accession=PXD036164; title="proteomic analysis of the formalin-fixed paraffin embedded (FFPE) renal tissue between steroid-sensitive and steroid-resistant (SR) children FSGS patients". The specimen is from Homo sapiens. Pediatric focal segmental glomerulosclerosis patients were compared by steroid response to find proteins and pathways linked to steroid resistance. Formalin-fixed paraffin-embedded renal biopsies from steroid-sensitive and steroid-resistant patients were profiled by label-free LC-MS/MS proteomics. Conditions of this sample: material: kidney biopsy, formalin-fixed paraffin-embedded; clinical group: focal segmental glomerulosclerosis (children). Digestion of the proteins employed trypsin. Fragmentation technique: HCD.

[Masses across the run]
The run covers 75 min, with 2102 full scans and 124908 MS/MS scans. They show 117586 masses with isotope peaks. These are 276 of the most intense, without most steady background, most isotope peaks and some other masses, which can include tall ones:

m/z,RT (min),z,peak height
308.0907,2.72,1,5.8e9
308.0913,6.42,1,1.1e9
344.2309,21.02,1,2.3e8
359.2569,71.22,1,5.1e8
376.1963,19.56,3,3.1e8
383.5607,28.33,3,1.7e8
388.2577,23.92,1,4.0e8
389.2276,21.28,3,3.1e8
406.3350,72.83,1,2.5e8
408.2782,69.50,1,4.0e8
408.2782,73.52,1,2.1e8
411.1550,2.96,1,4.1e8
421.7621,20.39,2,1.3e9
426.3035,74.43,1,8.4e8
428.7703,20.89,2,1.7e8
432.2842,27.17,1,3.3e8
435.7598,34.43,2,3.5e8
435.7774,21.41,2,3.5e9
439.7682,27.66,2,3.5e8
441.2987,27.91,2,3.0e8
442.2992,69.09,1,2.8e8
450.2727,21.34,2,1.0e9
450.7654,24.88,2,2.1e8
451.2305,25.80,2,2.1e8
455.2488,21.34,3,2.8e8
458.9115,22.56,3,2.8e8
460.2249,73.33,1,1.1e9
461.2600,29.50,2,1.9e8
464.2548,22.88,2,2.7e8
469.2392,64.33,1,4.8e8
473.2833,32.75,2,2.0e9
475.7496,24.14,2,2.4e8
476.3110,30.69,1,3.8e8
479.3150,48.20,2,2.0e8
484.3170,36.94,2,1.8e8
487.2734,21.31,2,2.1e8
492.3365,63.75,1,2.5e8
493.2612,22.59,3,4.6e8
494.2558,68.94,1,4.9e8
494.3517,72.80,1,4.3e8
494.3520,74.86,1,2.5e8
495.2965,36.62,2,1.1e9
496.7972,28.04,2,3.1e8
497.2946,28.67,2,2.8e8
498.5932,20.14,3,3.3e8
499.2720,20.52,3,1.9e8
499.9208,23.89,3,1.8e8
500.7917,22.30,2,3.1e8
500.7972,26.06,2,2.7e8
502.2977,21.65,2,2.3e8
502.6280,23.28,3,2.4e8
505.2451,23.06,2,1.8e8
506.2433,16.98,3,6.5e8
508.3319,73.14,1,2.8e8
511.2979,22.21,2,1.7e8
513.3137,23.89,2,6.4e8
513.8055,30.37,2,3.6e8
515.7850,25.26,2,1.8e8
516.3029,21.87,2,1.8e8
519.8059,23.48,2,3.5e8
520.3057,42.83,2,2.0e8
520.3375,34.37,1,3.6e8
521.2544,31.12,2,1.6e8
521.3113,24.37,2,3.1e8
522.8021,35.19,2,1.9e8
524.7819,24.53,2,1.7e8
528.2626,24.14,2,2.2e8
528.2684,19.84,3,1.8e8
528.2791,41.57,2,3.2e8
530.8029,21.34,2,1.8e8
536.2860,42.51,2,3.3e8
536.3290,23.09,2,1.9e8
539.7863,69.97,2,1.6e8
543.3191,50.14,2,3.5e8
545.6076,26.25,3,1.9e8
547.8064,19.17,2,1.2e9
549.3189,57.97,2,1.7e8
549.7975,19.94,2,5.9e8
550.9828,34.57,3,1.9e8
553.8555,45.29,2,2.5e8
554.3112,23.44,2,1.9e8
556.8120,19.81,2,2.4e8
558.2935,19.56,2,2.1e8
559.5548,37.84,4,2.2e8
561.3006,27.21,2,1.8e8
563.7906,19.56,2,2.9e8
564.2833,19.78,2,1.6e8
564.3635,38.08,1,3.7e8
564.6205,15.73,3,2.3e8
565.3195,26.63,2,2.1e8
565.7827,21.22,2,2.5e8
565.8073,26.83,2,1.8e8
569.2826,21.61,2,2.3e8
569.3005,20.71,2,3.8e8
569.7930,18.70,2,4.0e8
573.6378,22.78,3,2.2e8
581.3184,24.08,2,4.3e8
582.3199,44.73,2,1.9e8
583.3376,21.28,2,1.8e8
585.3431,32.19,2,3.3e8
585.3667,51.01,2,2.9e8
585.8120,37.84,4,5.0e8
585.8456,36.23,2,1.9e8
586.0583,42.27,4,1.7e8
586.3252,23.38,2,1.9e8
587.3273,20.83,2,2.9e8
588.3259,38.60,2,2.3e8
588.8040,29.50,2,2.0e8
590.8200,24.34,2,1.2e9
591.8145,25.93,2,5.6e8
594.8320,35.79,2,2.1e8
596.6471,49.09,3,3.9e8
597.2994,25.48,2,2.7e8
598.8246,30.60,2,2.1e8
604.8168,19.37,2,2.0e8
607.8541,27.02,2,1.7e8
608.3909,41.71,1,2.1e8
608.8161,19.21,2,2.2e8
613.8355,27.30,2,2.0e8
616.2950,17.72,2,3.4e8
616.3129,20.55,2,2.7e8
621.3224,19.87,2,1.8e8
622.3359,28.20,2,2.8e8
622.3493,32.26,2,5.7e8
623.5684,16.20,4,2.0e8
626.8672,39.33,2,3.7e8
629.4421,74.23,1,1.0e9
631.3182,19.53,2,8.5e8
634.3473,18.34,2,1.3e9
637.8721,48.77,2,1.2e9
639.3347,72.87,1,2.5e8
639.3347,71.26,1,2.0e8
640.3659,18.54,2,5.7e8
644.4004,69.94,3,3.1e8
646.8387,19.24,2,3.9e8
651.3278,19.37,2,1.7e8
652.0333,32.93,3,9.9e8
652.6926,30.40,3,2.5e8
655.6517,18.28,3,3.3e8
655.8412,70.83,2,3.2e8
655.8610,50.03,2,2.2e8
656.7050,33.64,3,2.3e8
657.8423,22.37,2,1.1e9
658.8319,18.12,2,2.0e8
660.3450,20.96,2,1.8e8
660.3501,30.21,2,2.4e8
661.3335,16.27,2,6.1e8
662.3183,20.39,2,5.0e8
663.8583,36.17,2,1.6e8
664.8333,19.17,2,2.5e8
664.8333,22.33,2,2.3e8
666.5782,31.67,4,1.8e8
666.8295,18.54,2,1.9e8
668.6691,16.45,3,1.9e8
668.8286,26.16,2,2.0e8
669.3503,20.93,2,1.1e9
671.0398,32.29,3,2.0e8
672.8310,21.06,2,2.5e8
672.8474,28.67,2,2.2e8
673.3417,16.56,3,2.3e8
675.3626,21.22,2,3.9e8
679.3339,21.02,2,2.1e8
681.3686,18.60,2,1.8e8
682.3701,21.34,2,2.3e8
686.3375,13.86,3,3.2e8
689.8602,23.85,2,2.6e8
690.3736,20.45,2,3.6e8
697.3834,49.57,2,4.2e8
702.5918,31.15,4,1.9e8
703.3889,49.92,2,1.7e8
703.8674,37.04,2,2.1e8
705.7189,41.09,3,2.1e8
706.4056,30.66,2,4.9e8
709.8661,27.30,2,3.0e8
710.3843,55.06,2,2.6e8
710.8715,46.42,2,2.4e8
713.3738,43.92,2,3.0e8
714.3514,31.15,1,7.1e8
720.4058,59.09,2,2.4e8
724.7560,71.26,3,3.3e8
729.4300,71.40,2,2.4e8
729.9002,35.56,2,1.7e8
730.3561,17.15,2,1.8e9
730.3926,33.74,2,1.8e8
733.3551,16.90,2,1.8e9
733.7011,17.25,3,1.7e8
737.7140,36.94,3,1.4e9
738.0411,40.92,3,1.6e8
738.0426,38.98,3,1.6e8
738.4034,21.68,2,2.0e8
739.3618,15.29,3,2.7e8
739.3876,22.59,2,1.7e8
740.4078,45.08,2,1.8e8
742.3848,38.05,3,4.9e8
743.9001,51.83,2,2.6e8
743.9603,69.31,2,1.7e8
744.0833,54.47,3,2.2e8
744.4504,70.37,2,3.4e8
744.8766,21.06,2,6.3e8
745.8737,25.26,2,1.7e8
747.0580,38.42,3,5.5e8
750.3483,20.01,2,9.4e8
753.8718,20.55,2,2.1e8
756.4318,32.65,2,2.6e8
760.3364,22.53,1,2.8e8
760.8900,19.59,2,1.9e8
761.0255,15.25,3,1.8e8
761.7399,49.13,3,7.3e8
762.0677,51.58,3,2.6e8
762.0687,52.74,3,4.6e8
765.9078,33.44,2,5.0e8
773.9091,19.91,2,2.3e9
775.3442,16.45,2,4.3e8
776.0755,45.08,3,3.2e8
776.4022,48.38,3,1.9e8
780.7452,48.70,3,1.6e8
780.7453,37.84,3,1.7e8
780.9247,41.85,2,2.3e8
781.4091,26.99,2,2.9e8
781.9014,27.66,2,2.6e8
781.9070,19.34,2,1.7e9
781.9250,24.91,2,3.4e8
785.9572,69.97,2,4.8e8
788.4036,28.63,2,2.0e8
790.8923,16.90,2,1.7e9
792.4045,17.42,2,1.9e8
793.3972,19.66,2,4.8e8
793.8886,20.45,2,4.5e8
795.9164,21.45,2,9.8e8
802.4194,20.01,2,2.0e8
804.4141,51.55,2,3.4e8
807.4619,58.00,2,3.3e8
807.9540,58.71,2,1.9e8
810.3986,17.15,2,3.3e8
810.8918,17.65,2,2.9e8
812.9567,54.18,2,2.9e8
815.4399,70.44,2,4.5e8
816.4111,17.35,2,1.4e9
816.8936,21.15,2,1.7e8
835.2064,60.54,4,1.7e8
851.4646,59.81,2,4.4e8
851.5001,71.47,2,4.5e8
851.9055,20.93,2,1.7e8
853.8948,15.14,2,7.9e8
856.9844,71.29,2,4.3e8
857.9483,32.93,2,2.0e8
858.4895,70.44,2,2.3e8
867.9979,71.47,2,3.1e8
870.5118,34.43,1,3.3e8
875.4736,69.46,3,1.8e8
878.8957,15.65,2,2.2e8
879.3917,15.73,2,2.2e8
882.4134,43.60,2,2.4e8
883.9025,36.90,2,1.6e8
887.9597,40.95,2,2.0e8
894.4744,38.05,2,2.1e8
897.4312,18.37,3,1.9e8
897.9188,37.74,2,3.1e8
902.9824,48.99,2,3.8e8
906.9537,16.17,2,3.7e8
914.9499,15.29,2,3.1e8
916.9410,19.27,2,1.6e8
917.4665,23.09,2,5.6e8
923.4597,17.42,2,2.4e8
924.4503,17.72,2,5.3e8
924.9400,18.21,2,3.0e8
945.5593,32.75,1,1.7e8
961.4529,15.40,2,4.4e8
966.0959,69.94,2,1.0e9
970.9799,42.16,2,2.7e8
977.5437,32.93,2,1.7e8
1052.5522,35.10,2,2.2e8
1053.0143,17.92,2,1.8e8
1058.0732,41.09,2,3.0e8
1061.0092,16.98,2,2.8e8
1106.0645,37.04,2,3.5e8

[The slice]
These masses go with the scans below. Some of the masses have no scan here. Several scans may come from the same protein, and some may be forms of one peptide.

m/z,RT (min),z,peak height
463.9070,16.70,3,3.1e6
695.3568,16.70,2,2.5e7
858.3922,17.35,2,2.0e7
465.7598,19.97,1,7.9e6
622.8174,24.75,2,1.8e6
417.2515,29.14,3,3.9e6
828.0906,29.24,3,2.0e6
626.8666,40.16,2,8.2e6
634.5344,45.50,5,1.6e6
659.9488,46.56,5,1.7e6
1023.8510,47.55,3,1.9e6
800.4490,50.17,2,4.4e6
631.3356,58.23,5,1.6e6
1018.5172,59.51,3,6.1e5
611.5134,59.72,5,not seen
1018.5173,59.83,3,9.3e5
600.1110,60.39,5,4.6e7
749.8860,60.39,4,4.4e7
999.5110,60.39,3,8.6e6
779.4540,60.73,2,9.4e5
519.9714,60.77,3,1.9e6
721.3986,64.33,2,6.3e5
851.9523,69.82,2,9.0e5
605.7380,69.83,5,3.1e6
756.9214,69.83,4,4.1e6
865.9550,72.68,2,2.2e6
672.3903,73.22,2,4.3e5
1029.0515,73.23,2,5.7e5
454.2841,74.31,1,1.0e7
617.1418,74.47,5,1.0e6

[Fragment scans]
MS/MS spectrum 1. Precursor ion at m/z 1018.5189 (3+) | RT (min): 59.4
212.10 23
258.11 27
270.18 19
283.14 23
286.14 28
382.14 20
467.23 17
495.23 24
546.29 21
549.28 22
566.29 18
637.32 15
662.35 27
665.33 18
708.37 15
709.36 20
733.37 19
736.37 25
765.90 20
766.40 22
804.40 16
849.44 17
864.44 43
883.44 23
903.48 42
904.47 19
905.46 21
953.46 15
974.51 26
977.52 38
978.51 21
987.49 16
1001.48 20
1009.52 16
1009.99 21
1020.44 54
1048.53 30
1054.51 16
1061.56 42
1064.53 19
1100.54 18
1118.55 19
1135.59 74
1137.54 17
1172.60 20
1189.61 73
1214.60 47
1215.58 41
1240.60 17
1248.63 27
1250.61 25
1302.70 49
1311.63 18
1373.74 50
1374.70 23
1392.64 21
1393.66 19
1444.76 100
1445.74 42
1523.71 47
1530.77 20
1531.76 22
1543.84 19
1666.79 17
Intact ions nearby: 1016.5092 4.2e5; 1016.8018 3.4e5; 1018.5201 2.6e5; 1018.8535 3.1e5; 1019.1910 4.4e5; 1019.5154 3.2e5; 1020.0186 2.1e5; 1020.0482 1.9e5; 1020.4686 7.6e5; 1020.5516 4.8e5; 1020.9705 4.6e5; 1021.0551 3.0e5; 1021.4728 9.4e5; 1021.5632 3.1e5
Leading candidate: VADALTNAVAHVDDMPNALSALSDLH[Carbamidomethyl]AHK
How sure: very low
Other candidates: VADALTNAVAHVDDMPNALSALSDLHAH[Carbamidomethyl]K (very low)
These differ only in where the modification sits.
Protein: Hemoglobin subunit alpha (HBA1, P69905) (or a close relative), if the peptide is right
Ion assignments, assuming the first:
y4: 549.28
y7: 864.44
y8: 977.52
y9: 1048.53
y10: 1135.59
y14: 1530.77
y14²⁺: 765.90
y19²⁺: 1064.53
b3: 286.14
b15: 1523.71
y10-NH3: 1118.55
y12-NH3: 1302.70
y13-H2O²⁺: 708.37
y18-NH3²⁺: 987.49
int. ADA: 258.11
int. PNA: 283.14
y14²⁺+i: 766.40

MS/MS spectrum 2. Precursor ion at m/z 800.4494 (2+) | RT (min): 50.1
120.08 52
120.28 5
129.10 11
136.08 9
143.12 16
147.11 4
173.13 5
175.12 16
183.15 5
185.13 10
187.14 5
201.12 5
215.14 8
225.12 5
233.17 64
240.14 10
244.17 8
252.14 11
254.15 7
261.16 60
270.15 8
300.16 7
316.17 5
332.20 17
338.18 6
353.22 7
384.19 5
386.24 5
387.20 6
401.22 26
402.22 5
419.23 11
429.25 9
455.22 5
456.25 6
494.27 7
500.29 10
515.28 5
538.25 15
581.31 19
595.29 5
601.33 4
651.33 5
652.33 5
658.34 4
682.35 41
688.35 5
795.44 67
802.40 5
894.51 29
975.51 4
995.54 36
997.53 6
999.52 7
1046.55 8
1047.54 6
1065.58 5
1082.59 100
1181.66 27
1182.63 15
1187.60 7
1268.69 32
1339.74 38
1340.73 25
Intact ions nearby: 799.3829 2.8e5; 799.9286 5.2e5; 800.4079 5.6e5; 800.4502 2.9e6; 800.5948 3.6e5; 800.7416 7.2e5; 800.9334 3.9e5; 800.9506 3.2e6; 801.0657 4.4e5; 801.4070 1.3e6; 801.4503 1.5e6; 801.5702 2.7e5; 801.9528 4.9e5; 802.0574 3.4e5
Leading candidate: FLASVSTVLTSK[Formyl]YR
How sure: high
Protein: Hemoglobin subunit alpha (HBA1, P69905) (or a close relative)
Ion assignments:
y1: 175.12
y2: 338.18
y3: 494.27
y4: 581.31
y5: 682.35
y6: 795.44
y7: 894.51
y8: 995.54
y9: 1082.59
y10: 1181.66
y11: 1268.69
y12: 1339.74
b2: 261.16
b3: 332.20
b4: 419.23
b4-H2O: 401.22
b5-H2O: 500.29
a2: 233.17
int. TV-CO: 173.13
int. LA: 185.13
int. LT-CO: 187.14
int. TV: 201.12
int. LT: 215.14
imm(F): 120.08
imm(Y): 136.08

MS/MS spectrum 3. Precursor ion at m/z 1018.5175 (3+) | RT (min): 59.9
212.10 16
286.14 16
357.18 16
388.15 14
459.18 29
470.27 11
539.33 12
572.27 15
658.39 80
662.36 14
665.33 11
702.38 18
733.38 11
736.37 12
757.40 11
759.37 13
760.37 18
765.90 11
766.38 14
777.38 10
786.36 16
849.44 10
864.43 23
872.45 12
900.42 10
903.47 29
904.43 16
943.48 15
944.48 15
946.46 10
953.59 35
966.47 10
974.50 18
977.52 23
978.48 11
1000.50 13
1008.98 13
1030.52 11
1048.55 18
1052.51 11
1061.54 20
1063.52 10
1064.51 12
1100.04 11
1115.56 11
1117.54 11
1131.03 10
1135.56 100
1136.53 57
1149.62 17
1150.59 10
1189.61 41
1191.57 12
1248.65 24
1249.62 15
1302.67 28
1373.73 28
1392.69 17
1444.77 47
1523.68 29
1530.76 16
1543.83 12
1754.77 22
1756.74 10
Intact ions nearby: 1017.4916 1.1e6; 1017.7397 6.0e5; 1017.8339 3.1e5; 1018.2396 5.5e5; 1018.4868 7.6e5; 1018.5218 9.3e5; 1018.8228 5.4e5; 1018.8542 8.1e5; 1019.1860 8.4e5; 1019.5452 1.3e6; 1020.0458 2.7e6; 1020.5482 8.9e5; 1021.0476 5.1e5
Leading candidate: VADALTNAVAHVDDMPNALSALSDLH[Carbamidomethyl]AHK
How sure: very low
Other candidates: VADALTNAVAHVDDMPNALSALSDLHAH[Carbamidomethyl]K (very low)
These differ only in where the modification sits.
Protein: Hemoglobin subunit alpha (HBA1, P69905) (or a close relative), if the peptide is right
Ion assignments, assuming the first:
y5: 662.36
y7: 864.43
y8: 977.52
y9: 1048.55
y11: 1248.65
y14²⁺: 765.90
y17²⁺: 946.46
y19²⁺: 1064.51
y20²⁺: 1100.04
b3: 286.14
b4: 357.18
b5: 470.27
b14: 1392.69
y6-NH3: 760.37
y12-NH3: 1302.67
y14-NH3²⁺: 757.40

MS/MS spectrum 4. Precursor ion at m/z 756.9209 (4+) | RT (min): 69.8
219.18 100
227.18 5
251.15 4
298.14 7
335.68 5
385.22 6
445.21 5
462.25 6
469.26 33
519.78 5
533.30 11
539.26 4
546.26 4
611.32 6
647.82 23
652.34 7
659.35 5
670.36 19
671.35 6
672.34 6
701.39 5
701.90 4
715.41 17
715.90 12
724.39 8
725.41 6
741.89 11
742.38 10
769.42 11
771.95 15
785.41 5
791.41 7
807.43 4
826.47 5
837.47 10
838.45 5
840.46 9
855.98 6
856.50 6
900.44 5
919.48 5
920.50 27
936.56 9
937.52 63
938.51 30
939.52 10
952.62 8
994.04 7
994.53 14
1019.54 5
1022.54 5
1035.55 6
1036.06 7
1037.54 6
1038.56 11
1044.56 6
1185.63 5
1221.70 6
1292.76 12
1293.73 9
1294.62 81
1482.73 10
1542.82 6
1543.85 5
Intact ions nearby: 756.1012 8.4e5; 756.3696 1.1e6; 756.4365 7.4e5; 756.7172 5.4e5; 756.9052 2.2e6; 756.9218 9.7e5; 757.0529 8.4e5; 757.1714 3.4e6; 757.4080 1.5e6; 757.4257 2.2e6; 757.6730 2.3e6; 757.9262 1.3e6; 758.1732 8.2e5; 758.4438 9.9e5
Leading candidate: LLSHC[Carbamidomethyl]LLVTLAAHLPAEFTPAVHASLDK
How sure: very high
Protein: Hemoglobin subunit alpha (HBA1, P69905) (or a close relative)
Ion assignments:
y4: 462.25
y5: 533.30
y6: 670.36
y6²⁺: 335.68
y7: 769.42
y7²⁺: 385.22
y8: 840.46
y9: 937.52
y9²⁺: 469.26
y10: 1038.56
y10²⁺: 519.78
y11: 1185.63
y14: 1482.73
y14²⁺: 741.89
y19²⁺: 994.53
b2: 227.18
b6: 724.39
b7: 837.47
b11: 1221.70
b12: 1292.76
b13²⁺: 715.41
b14²⁺: 771.95
b16²⁺: 855.98
b17²⁺: 920.50
b18²⁺: 994.04
b19²⁺: 1044.56
y6-H2O: 652.34
y9-H2O: 919.48
y20-H2O²⁺: 1036.06
b19-H2O²⁺: 1035.55
int. HL: 251.15
int. PAE: 298.14

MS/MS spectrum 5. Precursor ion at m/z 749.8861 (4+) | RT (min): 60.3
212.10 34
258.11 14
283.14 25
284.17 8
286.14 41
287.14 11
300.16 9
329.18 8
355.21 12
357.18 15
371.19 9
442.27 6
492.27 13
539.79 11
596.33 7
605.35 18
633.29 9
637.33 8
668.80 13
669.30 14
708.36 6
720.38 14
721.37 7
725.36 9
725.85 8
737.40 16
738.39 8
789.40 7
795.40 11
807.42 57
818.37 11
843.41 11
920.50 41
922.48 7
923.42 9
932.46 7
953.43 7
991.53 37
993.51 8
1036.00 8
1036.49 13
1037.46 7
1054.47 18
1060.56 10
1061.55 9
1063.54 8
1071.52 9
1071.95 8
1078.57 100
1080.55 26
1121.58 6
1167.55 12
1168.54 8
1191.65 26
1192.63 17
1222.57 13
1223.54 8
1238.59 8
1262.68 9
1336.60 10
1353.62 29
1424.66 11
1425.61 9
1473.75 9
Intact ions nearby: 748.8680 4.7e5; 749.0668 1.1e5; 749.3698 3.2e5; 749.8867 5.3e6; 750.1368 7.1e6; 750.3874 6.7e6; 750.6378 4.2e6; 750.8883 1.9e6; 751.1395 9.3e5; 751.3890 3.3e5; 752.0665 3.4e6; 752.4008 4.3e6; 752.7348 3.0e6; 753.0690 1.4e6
Leading candidate: VADALTNAVAHVDDMPNALSALSDLHAHK
How sure: very high
Protein: Hemoglobin subunit alpha (HBA1, P69905) (or a close relative)
Ion assignments:
y2: 284.17
y3: 355.21
y4: 492.27
y5: 605.35
y6: 720.38
y7: 807.42
y8: 920.50
y9: 991.53
y10: 1078.57
y10²⁺: 539.79
y11: 1191.65
y11²⁺: 596.33
y12: 1262.68
y14: 1473.75
y14²⁺: 737.40
y19²⁺: 1036.00
y20²⁺: 1071.52
b3: 286.14
b4: 357.18
b11: 1063.54
y7-H2O: 789.40
y10-H2O: 1060.56
y10-NH3: 1061.55
b8-H2O: 738.39
a4: 329.18
int. PN: 212.10
int. ADA: 258.11
int. PNA: 283.14
int. DAL: 300.16
int. ADAL: 371.19
y19²⁺+i: 1036.49

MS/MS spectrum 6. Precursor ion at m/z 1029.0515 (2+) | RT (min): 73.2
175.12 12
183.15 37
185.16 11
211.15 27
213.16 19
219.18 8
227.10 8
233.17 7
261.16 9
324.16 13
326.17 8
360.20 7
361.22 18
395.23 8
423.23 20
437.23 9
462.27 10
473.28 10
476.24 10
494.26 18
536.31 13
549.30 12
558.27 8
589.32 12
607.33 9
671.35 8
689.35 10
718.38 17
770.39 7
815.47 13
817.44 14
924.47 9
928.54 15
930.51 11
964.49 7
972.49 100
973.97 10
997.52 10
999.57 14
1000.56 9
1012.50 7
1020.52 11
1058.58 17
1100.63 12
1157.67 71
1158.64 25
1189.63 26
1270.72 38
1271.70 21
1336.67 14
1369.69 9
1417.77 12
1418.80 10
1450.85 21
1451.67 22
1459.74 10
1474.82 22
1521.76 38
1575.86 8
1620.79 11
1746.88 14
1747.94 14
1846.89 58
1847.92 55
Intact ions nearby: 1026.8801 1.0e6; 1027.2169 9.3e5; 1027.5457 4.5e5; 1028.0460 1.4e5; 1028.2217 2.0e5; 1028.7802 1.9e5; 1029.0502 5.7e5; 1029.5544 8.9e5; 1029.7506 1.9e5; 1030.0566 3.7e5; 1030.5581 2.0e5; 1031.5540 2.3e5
Leading candidate: LPPEVANFMQLVELDVSR
How sure: very high
Protein: Protein scribble homolog (SCRIB, Q14160)
Ion assignments:
y1: 175.12
y3: 361.22
y4: 476.24
y5: 589.32
y6: 718.38
y7: 817.44
y8: 930.51
y9: 1058.58
y10: 1189.63
y11: 1336.67
y13: 1521.76
y16: 1846.89
y17²⁺: 972.49
b2: 211.15
b4: 437.23
b5: 536.31
b6: 607.33
a2: 183.15
precursor-NH3²⁺: 1020.52
int. PPE: 324.16

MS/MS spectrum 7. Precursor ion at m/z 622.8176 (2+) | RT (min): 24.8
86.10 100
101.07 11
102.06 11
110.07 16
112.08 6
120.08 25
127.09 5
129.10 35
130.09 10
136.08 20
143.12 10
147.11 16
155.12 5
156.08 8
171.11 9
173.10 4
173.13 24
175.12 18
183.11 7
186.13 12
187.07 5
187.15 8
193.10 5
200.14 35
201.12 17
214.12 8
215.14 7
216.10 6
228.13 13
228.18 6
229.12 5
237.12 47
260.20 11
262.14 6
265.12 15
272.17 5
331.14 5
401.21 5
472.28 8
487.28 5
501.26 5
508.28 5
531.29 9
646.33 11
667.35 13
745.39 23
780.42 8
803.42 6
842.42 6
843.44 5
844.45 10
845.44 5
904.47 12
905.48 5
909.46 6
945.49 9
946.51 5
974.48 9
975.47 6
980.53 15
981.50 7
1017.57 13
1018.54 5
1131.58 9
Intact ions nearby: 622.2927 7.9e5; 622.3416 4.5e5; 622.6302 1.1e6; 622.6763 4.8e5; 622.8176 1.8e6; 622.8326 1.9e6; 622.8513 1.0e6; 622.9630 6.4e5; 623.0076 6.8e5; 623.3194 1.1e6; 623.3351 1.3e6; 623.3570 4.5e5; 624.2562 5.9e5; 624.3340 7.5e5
Leading candidate: TYAEISQAFSK
How sure: very high
Protein: Solute carrier family 2, facilitated glucose transporter member 9 (SLC2A9, Q9NRM0)
Ion assignments:
y1: 147.11
y6: 667.35
y7: 780.42
y8: 909.46
b2: 265.12
y1-H2O: 129.10
y1-NH3: 130.09
a2: 237.12
imm(L/I): 86.10
imm(Q): 101.07
imm(E): 102.06
imm(F): 120.08
imm(Y): 136.08

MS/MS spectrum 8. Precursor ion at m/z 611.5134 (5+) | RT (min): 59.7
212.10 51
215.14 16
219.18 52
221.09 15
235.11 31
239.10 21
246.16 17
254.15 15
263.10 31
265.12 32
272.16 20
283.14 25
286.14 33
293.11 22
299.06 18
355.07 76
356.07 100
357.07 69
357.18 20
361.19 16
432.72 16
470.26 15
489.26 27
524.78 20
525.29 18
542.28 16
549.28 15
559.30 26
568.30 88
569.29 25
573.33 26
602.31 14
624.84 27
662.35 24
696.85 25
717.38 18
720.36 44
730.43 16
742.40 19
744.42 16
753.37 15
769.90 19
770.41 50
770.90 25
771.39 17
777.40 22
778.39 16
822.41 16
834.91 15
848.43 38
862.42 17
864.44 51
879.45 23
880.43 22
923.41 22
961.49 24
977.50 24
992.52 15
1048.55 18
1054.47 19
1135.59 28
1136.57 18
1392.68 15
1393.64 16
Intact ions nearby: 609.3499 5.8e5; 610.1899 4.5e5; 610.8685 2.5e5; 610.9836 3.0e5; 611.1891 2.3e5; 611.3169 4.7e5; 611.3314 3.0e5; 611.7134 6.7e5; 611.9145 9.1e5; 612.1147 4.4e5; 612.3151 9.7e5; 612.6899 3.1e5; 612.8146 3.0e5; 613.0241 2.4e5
Leading candidate: VADALTNAVAHVDDMPNALSALSDLH[Carbamidomethyl]AHK
How sure: very low
Other candidates: VADALTNAVAHVDDMPNALSALSDLHAH[Carbamidomethyl]K (very low)
These differ only in where the modification sits.
Protein: Hemoglobin subunit alpha (HBA1, P69905) (or a close relative), if the peptide is right
Ion assignments, assuming the first:
y6: 777.40
y7: 864.44
y7²⁺: 432.72
y8: 977.50
y8²⁺: 489.26
y9: 1048.55
y9²⁺: 524.78
y10: 1135.59
y10²⁺: 568.30
y11²⁺: 624.84
y13²⁺: 717.38
b3: 286.14
b4: 357.18
b5: 470.26
b14: 1392.68
b14²⁺: 696.85
y10-H2O²⁺: 559.30
y15-H2O²⁺: 822.41
y16-NH3²⁺: 880.43

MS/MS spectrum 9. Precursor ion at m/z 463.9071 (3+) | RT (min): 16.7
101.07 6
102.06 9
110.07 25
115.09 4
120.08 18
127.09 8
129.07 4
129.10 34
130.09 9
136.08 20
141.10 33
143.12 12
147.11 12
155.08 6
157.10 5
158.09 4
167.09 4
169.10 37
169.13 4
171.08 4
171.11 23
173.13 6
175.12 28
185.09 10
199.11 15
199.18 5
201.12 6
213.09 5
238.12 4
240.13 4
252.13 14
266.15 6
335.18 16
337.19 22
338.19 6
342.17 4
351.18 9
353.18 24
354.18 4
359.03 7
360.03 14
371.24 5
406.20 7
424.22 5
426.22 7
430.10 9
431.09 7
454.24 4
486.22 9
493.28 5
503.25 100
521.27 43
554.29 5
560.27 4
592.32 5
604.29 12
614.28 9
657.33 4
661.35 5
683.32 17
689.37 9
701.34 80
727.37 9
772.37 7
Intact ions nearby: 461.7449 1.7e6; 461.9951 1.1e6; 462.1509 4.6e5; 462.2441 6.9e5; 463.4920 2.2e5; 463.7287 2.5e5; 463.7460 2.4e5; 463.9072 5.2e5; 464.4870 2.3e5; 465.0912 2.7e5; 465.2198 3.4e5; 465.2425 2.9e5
Leading candidate: PAPAPSPAPTPAC[Carbamidomethyl]R
How sure: very high
Protein: N-acylglucosamine 2-epimerase (RENBP, P51606)
Ion assignments:
y1: 175.12
y4²⁺: 252.13
y5: 604.29
y6: 701.34
y6²⁺: 351.18
y7: 772.37
b2: 169.10
b3: 266.15
b4: 337.19
b6: 521.27
b8: 689.37
y1-NH3: 158.09
y4-NH3: 486.22
y6-H2O: 683.32
y6-H2O²⁺: 342.17
y8-H2O²⁺: 426.22
a2: 141.10
int. APA: 240.13
int. PAPS: 353.18

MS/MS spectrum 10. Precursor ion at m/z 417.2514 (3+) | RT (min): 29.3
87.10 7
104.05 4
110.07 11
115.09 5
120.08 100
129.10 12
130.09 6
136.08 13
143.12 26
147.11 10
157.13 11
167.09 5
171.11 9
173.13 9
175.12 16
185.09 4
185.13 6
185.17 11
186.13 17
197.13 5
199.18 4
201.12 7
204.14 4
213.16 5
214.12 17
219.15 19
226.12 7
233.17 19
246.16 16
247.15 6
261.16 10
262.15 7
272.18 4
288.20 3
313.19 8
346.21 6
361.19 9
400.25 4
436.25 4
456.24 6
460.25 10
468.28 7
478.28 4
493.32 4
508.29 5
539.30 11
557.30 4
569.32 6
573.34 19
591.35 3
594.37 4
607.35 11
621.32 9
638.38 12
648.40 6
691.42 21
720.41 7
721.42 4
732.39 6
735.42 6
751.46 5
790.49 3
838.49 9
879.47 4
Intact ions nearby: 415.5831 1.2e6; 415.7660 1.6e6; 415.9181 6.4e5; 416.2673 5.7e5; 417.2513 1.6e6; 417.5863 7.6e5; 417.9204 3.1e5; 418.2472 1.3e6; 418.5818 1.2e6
Leading candidate: FVNVVPTFGK[Methyl]K
How sure: high
Protein: Ubiquitin-like FUBI-ribosomal protein eS30 fusion protein (FAU, P62861)
Ion assignments:
y1: 147.11
y4: 493.32
y5: 594.37
y6: 691.42
y6²⁺: 346.21
y7: 790.49
b2: 247.15
b3: 361.19
b4: 460.25
y1-H2O: 129.10
y1-NH3: 130.09
b6-H2O: 638.38
a2: 219.15
int. VNV: 313.19
imm(F): 120.08

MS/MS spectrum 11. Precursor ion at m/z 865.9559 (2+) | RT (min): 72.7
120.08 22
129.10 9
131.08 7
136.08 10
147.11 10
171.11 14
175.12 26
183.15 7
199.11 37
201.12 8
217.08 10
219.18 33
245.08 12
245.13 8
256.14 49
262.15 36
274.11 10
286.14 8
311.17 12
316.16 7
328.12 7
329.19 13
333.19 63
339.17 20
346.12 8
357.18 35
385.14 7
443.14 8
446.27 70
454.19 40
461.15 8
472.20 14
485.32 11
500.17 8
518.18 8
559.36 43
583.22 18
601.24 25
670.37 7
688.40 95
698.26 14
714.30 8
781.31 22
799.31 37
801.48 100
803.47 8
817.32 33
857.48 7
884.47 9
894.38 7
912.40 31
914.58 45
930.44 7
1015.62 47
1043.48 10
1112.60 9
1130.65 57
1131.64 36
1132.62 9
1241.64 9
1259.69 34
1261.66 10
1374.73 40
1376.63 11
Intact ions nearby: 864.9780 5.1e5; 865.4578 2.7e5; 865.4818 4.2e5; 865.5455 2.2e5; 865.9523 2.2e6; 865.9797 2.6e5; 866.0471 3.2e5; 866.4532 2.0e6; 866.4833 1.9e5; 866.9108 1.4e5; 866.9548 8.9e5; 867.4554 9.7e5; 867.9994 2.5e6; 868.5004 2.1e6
Leading candidate: [Formyl]-GLGTDEDTLIEILASR
How sure: moderate
Protein: Annexin A1 (ANXA1, P04083), if the peptide is right
Ion assignments:
y1: 175.12
y2: 262.15
y3: 333.19
y4: 446.27
y5: 559.36
y6: 688.40
y7: 801.48
y8: 914.58
y9: 1015.62
y10: 1130.65
y11: 1259.69
y12: 1374.73
b2: 199.11
b4: 357.18
b5: 472.20
b6: 601.24
b8: 817.32
b10: 1043.48
y2-NH3: 245.13
y3-NH3: 316.16
b4-H2O: 339.17
b5-H2O: 454.19
b7-H2O: 698.26
b8-H2O: 799.31
b9-H2O: 912.40
a2: 171.11
int. TD: 217.08
int. DE: 245.08
int. GTD: 274.11
int. TDE: 346.12
int. TDED: 461.15

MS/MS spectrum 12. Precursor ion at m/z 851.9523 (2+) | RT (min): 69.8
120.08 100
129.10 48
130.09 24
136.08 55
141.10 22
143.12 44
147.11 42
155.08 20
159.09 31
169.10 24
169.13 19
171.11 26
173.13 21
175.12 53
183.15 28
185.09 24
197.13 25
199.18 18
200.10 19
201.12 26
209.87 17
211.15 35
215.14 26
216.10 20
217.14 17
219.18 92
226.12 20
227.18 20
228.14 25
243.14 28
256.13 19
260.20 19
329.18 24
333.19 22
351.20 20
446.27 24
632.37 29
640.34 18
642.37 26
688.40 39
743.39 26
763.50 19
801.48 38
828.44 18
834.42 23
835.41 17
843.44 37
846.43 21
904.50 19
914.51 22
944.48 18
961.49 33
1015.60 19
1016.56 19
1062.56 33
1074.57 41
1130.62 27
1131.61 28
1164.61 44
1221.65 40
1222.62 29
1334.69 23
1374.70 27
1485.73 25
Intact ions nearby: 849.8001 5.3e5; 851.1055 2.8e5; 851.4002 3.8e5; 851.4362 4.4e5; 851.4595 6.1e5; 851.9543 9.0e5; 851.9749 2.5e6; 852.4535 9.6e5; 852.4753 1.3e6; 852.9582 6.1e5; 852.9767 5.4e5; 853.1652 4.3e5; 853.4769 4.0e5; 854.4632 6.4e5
Leading candidate: GLGTDEDTLIEILASR
How sure: very high
Protein: Annexin A1 (ANXA1, P04083)
Ion assignments:
y1: 175.12
y3: 333.19
y4: 446.27
y6: 688.40
y7: 801.48
y9: 1015.60
y10: 1130.62
y12: 1374.70
b2: 171.11
b3: 228.14
b4: 329.18
a2: 143.12
precursor-NH3²⁺: 843.44

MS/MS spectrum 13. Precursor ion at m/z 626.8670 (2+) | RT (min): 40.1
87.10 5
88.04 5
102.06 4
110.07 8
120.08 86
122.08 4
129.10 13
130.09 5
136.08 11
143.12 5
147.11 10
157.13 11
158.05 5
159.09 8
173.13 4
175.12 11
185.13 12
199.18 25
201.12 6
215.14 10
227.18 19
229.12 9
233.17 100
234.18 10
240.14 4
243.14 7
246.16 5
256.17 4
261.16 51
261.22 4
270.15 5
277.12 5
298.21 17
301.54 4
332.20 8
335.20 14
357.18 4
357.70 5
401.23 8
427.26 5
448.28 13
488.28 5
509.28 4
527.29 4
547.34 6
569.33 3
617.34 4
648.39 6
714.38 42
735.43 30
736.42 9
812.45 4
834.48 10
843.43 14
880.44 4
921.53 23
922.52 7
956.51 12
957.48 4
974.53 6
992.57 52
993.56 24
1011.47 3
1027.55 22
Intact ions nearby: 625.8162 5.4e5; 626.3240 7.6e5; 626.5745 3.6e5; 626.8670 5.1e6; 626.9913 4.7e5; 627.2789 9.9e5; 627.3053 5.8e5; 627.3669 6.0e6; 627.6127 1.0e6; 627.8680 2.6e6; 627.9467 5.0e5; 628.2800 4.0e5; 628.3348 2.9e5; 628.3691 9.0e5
Compared with scan 2, the neutral mass is about 347.16 Da lighter. Shared peaks include scan 2's b2 and b3. Moved by the same mass: that scan's y6 to 448.28 (y4 here), y7 to 547.34 (y5 here), y9 to 735.43 (y7 here), y10 to 834.48 (y8 here), y11 to 921.53 (y9 here).
Leading candidate: FLASVSTVLTSK
How sure: very high
Protein: Hemoglobin subunit alpha (HBA1, P69905) (or a close relative)
Ion assignments:
y1: 147.11
y3: 335.20
y4: 448.28
y5: 547.34
y6: 648.39
y7: 735.43
y8: 834.48
y9: 921.53
y10: 992.57
b2: 261.16
b3: 332.20
y1-H2O: 129.10
y1-NH3: 130.09
y10-H2O: 974.53
b4-H2O: 401.23
a2: 233.17
int. LA-CO: 157.13
int. TV-CO: 173.13
int. LA: 185.13
int. TV: 201.12
int. LT: 215.14
imm(F): 120.08

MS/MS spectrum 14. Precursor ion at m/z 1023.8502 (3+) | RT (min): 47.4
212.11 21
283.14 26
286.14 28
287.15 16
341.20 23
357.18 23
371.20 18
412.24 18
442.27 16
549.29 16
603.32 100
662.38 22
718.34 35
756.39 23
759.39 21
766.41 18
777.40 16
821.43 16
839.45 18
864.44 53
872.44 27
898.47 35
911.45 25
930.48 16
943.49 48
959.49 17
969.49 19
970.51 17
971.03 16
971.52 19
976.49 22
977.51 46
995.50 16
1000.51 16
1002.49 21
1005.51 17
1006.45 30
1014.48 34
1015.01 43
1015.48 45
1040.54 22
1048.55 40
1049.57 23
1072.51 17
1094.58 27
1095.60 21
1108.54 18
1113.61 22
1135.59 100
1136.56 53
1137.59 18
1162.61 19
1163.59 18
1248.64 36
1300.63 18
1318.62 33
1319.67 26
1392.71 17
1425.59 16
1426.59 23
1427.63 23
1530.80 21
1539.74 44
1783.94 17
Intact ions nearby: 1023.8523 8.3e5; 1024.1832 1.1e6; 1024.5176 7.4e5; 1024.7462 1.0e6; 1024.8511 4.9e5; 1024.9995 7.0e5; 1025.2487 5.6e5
Compared with scan 5, the neutral mass is about 73.01 Da heavier. Shared peaks include that scan's b3 and b4. Shifted by that mass, divided by the ion's charge: scan 5's y19²⁺ to 1072.51.
Leading candidate: VADALTNAVAHVDDM[Oxidation]PNALSALSDLHAH[Carbamidomethyl]K
How sure: moderate
Protein: Hemoglobin subunit alpha (HBA1, P69905) (or a close relative), if the peptide is right
Ion assignments:
y3: 412.24
y4: 549.29
y5: 662.38
y6: 777.40
y7: 864.44
y8: 977.51
y9: 1048.55
y10: 1135.59
y14: 1530.80
y19²⁺: 1072.51
y24²⁺: 1300.63
y26²⁺: 1392.71
b3: 286.14
b4: 357.18
b8: 756.39
b12: 1162.61
b15: 1539.74
y6-H2O: 759.39
y8-H2O: 959.49
b20-H2O²⁺: 1002.49
int. PNA: 283.14
int. ADAL: 371.20

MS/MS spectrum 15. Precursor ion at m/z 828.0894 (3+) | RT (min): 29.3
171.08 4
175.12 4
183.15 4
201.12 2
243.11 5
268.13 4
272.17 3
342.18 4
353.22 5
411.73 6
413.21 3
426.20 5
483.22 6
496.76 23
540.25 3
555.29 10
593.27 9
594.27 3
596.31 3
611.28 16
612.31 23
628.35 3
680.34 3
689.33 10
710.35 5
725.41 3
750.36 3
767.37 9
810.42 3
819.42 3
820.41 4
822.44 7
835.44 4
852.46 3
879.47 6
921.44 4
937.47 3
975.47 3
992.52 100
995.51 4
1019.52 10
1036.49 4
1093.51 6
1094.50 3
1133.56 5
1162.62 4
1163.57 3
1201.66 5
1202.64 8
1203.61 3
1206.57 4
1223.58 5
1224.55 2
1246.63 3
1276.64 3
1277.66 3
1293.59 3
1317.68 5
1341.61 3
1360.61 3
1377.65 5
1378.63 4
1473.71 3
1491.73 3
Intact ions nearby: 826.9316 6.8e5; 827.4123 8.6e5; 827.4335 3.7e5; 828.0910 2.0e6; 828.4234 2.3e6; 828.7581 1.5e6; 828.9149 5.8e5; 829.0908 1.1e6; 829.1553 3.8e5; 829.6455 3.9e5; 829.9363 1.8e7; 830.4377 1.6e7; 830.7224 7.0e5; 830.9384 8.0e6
Leading candidate: GP[Oxidation]P[Oxidation]GPVGPSGKDGANGIP[Oxidation]GPIGP[Oxidation]P[Oxidation]GPR
How sure: very low
Other candidates: GPP[Oxidation]GP[Oxidation]VGPSGKDGANGIP[Oxidation]GPIGP[Oxidation]P[Oxidation]GPR (very low); GPP[Oxidation]GPVGP[Oxidation]SGKDGANGIP[Oxidation]GPIGP[Oxidation]P[Oxidation]GPR (very low)
These differ only in where the modification sits.
Protein: Collagen alpha-1(II) chain (COL2A1, P02458), if the peptide is right
Ion assignments, assuming the first:
y1: 175.12
y2: 272.17
y5: 555.29
y6: 612.31
y7: 725.41
y8: 822.44
y8²⁺: 411.73
y9: 879.47
y10: 992.52
y10²⁺: 496.76
y12: 1162.62
y13: 1276.64
b2: 171.08
b14: 1206.57
b16: 1377.65
b16²⁺: 689.33
y10-NH3: 975.47
b16-NH3: 1360.61
b17-NH3: 1473.71
int. GAN: 243.11

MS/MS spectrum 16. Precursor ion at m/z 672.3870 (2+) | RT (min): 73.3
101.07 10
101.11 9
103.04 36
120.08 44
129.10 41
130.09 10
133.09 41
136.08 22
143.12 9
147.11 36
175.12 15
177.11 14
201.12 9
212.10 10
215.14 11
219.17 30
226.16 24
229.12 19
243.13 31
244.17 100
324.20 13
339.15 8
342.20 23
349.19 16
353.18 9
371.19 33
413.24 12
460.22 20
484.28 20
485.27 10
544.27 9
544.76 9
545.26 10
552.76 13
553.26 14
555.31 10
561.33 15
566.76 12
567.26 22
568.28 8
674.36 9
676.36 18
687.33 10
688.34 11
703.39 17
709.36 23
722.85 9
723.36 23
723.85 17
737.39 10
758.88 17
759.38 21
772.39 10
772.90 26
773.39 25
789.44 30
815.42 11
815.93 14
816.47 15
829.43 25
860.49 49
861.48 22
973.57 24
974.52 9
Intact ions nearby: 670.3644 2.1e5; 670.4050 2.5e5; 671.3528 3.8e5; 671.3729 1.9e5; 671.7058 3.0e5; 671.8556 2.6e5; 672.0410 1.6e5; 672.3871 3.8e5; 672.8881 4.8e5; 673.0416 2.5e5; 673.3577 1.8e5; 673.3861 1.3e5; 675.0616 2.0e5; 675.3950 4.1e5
Leading candidate: [Formyl]-TLQLALDLVSSR
How sure: moderate
Protein: Coatomer subunit beta (COPB1, P53618), if the peptide is right
Ion assignments:
y1: 175.12
y3: 349.19
y5: 561.33
y6: 676.36
y7: 789.44
y8: 860.49
y9: 973.57
b2: 243.13
b3: 371.19
b4: 484.28
b5: 555.31
b3-H2O: 353.18
a2: 215.14
int. LDL: 342.20
imm(Q): 101.07

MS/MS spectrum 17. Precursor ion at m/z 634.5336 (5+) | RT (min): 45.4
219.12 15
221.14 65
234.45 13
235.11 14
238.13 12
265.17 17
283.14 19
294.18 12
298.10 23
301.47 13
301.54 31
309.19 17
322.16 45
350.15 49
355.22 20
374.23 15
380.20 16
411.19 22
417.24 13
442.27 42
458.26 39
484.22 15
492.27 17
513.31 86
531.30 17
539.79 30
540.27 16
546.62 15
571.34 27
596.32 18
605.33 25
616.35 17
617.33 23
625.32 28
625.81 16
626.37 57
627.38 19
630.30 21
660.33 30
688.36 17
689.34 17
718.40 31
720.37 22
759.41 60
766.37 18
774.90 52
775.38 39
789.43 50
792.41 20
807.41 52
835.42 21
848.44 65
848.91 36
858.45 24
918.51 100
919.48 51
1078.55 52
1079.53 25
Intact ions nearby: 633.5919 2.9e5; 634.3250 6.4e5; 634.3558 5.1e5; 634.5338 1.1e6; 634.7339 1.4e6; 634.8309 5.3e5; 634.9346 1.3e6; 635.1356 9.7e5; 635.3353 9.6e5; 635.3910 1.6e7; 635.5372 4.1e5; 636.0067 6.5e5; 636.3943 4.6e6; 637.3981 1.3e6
Leading candidate: unassigned

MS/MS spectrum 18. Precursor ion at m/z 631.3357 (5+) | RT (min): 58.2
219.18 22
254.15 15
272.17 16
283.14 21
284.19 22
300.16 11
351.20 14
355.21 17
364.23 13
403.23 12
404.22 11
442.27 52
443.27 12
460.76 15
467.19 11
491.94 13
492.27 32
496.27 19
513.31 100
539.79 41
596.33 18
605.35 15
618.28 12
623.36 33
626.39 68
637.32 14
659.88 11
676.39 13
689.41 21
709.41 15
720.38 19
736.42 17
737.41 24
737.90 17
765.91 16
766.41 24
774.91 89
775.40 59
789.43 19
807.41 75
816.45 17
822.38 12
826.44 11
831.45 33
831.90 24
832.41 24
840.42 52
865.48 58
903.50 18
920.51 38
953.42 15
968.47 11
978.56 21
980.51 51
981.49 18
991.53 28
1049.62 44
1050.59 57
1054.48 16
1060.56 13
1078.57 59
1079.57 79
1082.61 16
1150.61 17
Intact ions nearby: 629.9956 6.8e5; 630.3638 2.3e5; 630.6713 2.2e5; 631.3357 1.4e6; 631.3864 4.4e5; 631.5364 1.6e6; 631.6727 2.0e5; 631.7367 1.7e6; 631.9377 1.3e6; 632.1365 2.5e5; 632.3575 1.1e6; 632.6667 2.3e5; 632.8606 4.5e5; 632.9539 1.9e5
Leading candidate: not identified

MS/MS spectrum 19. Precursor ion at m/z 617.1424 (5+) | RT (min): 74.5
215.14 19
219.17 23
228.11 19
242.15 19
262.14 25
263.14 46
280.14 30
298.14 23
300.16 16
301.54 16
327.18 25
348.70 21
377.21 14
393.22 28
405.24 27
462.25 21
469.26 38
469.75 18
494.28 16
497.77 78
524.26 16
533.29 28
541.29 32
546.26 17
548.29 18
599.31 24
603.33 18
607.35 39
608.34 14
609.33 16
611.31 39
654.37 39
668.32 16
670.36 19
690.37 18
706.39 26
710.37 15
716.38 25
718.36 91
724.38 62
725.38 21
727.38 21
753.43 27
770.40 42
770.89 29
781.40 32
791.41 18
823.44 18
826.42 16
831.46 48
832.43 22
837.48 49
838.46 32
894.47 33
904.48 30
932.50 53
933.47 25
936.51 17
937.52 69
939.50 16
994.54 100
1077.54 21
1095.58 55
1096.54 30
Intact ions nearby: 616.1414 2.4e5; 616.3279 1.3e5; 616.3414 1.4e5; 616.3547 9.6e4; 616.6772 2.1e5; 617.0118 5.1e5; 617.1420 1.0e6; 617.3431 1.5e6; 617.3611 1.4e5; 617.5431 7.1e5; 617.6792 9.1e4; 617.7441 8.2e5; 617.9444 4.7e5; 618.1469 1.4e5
Leading candidate: LLSHC[Carbamidomethyl]LLVTLAAHLPAEFTPAVH[Carbamidomethyl]ASLDK
How sure: very low
Protein: Hemoglobin subunit alpha (HBA1, P69905) (or a close relative), if the peptide is right
Ion assignments:
y2: 262.14
y4: 462.25
y5: 533.29
y6: 727.38
y9: 994.54
y9²⁺: 497.77
y10: 1095.58
y10²⁺: 548.29
y14²⁺: 770.40
b5: 611.31
b6: 724.38
b7: 837.48
b13-H2O²⁺: 706.39
int. AAH: 280.14
int. PAE: 298.14
int. LAAH: 393.22
int. PAEFT: 546.26

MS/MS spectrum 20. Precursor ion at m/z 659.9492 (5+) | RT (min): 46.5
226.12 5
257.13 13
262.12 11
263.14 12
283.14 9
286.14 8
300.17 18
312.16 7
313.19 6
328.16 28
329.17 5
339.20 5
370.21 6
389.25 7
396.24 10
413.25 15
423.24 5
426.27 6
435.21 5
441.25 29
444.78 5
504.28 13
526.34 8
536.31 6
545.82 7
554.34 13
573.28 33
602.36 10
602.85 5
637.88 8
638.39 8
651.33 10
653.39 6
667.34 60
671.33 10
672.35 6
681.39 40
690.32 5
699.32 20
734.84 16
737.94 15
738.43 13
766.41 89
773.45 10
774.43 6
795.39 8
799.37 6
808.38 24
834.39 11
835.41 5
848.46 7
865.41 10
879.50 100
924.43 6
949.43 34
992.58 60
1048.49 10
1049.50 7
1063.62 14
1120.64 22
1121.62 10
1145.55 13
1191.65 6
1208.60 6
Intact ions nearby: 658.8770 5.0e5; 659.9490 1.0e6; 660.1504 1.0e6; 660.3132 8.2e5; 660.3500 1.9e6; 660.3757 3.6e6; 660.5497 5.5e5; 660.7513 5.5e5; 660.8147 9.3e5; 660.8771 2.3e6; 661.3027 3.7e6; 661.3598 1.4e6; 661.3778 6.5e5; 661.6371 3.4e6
Leading candidate: VADALTNAVAHVDDM[Oxidation]PNALSALSDLHAHK[Methyl]LR
How sure: very low
Other candidates: VADALTNAVAHVDDMP[Oxidation]NALSALSDLHAHK[Methyl]LR (very low)
These differ only in where the modification sits.
Protein: Hemoglobin subunit alpha (HBA1, P69905) (or a close relative), if the peptide is right
Ion assignments, assuming the first:
y7²⁺: 444.78
y9²⁺: 545.82
y10²⁺: 602.36
y11²⁺: 637.88
y12²⁺: 681.39
y13²⁺: 737.94
y14²⁺: 773.45
b3: 286.14
b7-H2O: 667.34

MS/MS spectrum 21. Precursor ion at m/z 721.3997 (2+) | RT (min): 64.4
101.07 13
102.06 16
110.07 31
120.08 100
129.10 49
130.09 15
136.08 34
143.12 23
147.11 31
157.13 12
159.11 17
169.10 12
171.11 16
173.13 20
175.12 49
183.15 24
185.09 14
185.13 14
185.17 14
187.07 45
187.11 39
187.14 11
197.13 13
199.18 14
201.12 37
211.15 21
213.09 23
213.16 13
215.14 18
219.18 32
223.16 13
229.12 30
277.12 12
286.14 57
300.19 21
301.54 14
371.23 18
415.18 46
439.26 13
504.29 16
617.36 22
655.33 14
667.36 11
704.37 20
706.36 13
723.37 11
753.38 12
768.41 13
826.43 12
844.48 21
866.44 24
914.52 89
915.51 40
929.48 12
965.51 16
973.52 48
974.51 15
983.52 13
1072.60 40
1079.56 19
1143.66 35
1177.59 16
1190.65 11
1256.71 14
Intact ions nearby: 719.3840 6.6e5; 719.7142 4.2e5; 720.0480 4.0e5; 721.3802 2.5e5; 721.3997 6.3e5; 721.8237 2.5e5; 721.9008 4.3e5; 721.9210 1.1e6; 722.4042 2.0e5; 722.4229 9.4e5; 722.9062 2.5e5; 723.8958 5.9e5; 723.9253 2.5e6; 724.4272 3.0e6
Leading candidate: [Formyl]-SLGEIPIVESEIK
How sure: high
Protein: Coatomer subunit beta (COPB1, P53618)
Ion assignments:
y1: 147.11
y8: 914.52
b2: 229.12
b3: 286.14
b4: 415.18
y1-H2O: 129.10
y1-NH3: 130.09
y3-H2O: 371.23
a2: 201.12
int. PIVE: 439.26
int. PIVESE: 655.33
imm(E): 102.06

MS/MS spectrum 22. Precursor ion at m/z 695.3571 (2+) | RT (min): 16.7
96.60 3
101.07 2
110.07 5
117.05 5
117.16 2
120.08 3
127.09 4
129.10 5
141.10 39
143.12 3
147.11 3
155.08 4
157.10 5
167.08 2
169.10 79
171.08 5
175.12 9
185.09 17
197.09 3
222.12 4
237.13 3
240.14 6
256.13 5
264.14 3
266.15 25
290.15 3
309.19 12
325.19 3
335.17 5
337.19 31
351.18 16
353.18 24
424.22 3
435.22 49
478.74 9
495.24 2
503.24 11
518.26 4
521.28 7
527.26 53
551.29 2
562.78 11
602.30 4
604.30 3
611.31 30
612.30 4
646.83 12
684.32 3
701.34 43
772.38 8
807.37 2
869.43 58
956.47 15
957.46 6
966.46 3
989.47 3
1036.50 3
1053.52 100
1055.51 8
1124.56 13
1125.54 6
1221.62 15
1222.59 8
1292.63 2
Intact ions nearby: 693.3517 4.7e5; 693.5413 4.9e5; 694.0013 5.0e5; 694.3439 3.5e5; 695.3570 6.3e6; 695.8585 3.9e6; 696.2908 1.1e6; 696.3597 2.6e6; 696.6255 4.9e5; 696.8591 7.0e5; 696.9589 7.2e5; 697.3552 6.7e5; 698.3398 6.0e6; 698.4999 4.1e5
Same neutral mass as scan 9, at another charge and at about the same time. Recurring here: that scan's b2, b3, b4, b6, y1, y6 and y7.
Leading candidate: PAPAPSPAPTPAC[Carbamidomethyl]R
How sure: very high
Protein: N-acylglucosamine 2-epimerase (RENBP, P51606)
Ion assignments:
y1: 175.12
y4: 503.24
y6: 701.34
y7: 772.38
y8: 869.43
y8²⁺: 435.22
y9: 956.47
y9²⁺: 478.74
y10: 1053.52
y10²⁺: 527.26
y11: 1124.56
y11²⁺: 562.78
y12: 1221.62
y12²⁺: 611.31
y13²⁺: 646.83
b2: 169.10
b3: 266.15
b4: 337.19
b6: 521.28
y10-NH3: 1036.50
y10-H2O²⁺: 518.26
y12-H2O²⁺: 602.30
a2: 141.10
a4: 309.19
int. PS-CO: 157.10
int. PS-H2O: 167.08
int. PS: 185.09
int. APA: 240.14
int. APS: 256.13
int. PAPS: 353.18
int. PSPAPT: 551.29

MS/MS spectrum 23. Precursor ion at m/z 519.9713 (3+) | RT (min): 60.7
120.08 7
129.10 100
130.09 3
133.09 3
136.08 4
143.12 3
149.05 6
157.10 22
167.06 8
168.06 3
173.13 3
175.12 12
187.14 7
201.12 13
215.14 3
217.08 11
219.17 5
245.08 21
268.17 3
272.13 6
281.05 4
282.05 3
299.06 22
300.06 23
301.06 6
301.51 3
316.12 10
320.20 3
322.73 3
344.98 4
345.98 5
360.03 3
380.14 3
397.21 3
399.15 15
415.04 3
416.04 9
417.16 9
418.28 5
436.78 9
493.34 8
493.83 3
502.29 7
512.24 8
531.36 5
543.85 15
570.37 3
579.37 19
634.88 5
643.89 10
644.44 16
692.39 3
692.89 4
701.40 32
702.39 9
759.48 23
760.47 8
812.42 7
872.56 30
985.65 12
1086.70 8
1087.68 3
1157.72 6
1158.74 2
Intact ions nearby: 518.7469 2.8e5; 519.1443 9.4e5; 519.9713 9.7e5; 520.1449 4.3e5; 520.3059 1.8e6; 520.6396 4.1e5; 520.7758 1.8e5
Leading candidate: GVDEATIIDILTK[Methyl]R
How sure: high
Protein: Annexin A1 (ANXA1, P04083)
Ion assignments:
y1: 175.12
y3: 418.28
y4: 531.36
y5: 644.44
y5²⁺: 322.73
y6: 759.48
y7: 872.56
y7²⁺: 436.78
y8: 985.65
y9: 1086.70
y9²⁺: 543.85
y10: 1157.72
y10²⁺: 579.37
y11²⁺: 643.89
y12²⁺: 701.40
b2: 157.10
b3: 272.13
b13²⁺: 692.39
y10-H2O²⁺: 570.37
y11-H2O²⁺: 634.88
y12-NH3²⁺: 692.89
a2: 129.10
int. TI-CO: 187.14
int. TI: 215.14
int. DE-CO: 217.08
int. DE: 245.08
int. DEA: 316.12
int. DEAT: 417.16

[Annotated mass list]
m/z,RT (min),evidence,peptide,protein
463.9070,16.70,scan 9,PAPAPSPAPTPAC[Carbamidomethyl]R,RENBP
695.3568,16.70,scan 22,PAPAPSPAPTPAC[Carbamidomethyl]R,RENBP
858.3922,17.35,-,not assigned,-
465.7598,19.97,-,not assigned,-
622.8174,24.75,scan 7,TYAEISQAFSK,SLC2A9
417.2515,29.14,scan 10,FVNVVPTFGK[Methyl]K,FAU
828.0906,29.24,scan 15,GP[Oxidation]P[Oxidation]GPVGPSGKDGANGIP[Oxidation]GPIGP[Oxidation]P[Oxidation]GPR (only a guess),"COL2A1, if the peptide is right"
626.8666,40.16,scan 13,FLASVSTVLTSK,HBA1 (or a close relative)
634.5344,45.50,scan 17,not assigned,-
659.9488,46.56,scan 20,VADALTNAVAHVDDM[Oxidation]PNALSALSDLHAHK[Methyl]LR (only a guess),"HBA1 (or a close relative), if the peptide is right"
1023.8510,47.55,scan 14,VADALTNAVAHVDDM[Oxidation]PNALSALSDLHAH[Carbamidomethyl]K (uncertain),"HBA1 (or a close relative), if the peptide is right"
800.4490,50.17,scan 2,FLASVSTVLTSK[Formyl]YR,HBA1 (or a close relative)
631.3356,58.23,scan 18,not assigned,-
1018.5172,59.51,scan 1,VADALTNAVAHVDDMPNALSALSDLH[Carbamidomethyl]AHK (only a guess),"HBA1 (or a close relative), if the peptide is right"
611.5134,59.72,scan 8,VADALTNAVAHVDDMPNALSALSDLH[Carbamidomethyl]AHK (only a guess),"HBA1 (or a close relative), if the peptide is right"
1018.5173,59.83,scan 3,VADALTNAVAHVDDMPNALSALSDLH[Carbamidomethyl]AHK (only a guess),"HBA1 (or a close relative), if the peptide is right"
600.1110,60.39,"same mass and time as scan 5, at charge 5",VADALTNAVAHVDDMPNALSALSDLHAHK,HBA1 (or a close relative)
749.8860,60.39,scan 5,VADALTNAVAHVDDMPNALSALSDLHAHK,HBA1 (or a close relative)
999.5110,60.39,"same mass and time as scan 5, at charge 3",VADALTNAVAHVDDMPNALSALSDLHAHK,HBA1 (or a close relative)
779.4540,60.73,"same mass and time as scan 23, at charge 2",GVDEATIIDILTK[Methyl]R,ANXA1
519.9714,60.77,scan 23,GVDEATIIDILTK[Methyl]R,ANXA1
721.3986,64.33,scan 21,[Formyl]-SLGEIPIVESEIK,COPB1
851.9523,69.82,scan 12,GLGTDEDTLIEILASR,ANXA1
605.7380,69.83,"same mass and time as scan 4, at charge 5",LLSHC[Carbamidomethyl]LLVTLAAHLPAEFTPAVHASLDK,HBA1 (or a close relative)
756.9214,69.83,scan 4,LLSHC[Carbamidomethyl]LLVTLAAHLPAEFTPAVHASLDK,HBA1 (or a close relative)
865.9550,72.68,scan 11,[Formyl]-GLGTDEDTLIEILASR (uncertain),"ANXA1, if the peptide is right"
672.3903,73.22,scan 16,[Formyl]-TLQLALDLVSSR (uncertain),"COPB1, if the peptide is right"
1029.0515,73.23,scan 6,LPPEVANFMQLVELDVSR,SCRIB
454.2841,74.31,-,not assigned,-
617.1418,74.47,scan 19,LLSHC[Carbamidomethyl]LLVTLAAHLPAEFTPAVH[Carbamidomethyl]ASLDK (only a guess),"HBA1 (or a close relative), if the peptide is right"

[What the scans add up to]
- Scans 2, 4, 5 and 13: 4 peptides of Hemoglobin subunit alpha (HBA1, P69905). These scans cover residues 63-91 and 101-142 of its 142 residues. Scans 1, 3, 8, 14, 19 and 20 may belong here too.
- Scans 12 and 23: 2 peptides of Annexin A1 (ANXA1, P04083). These scans cover residues 59-72 and 129-144 of its 346 residues. Scan 11 may belong here too.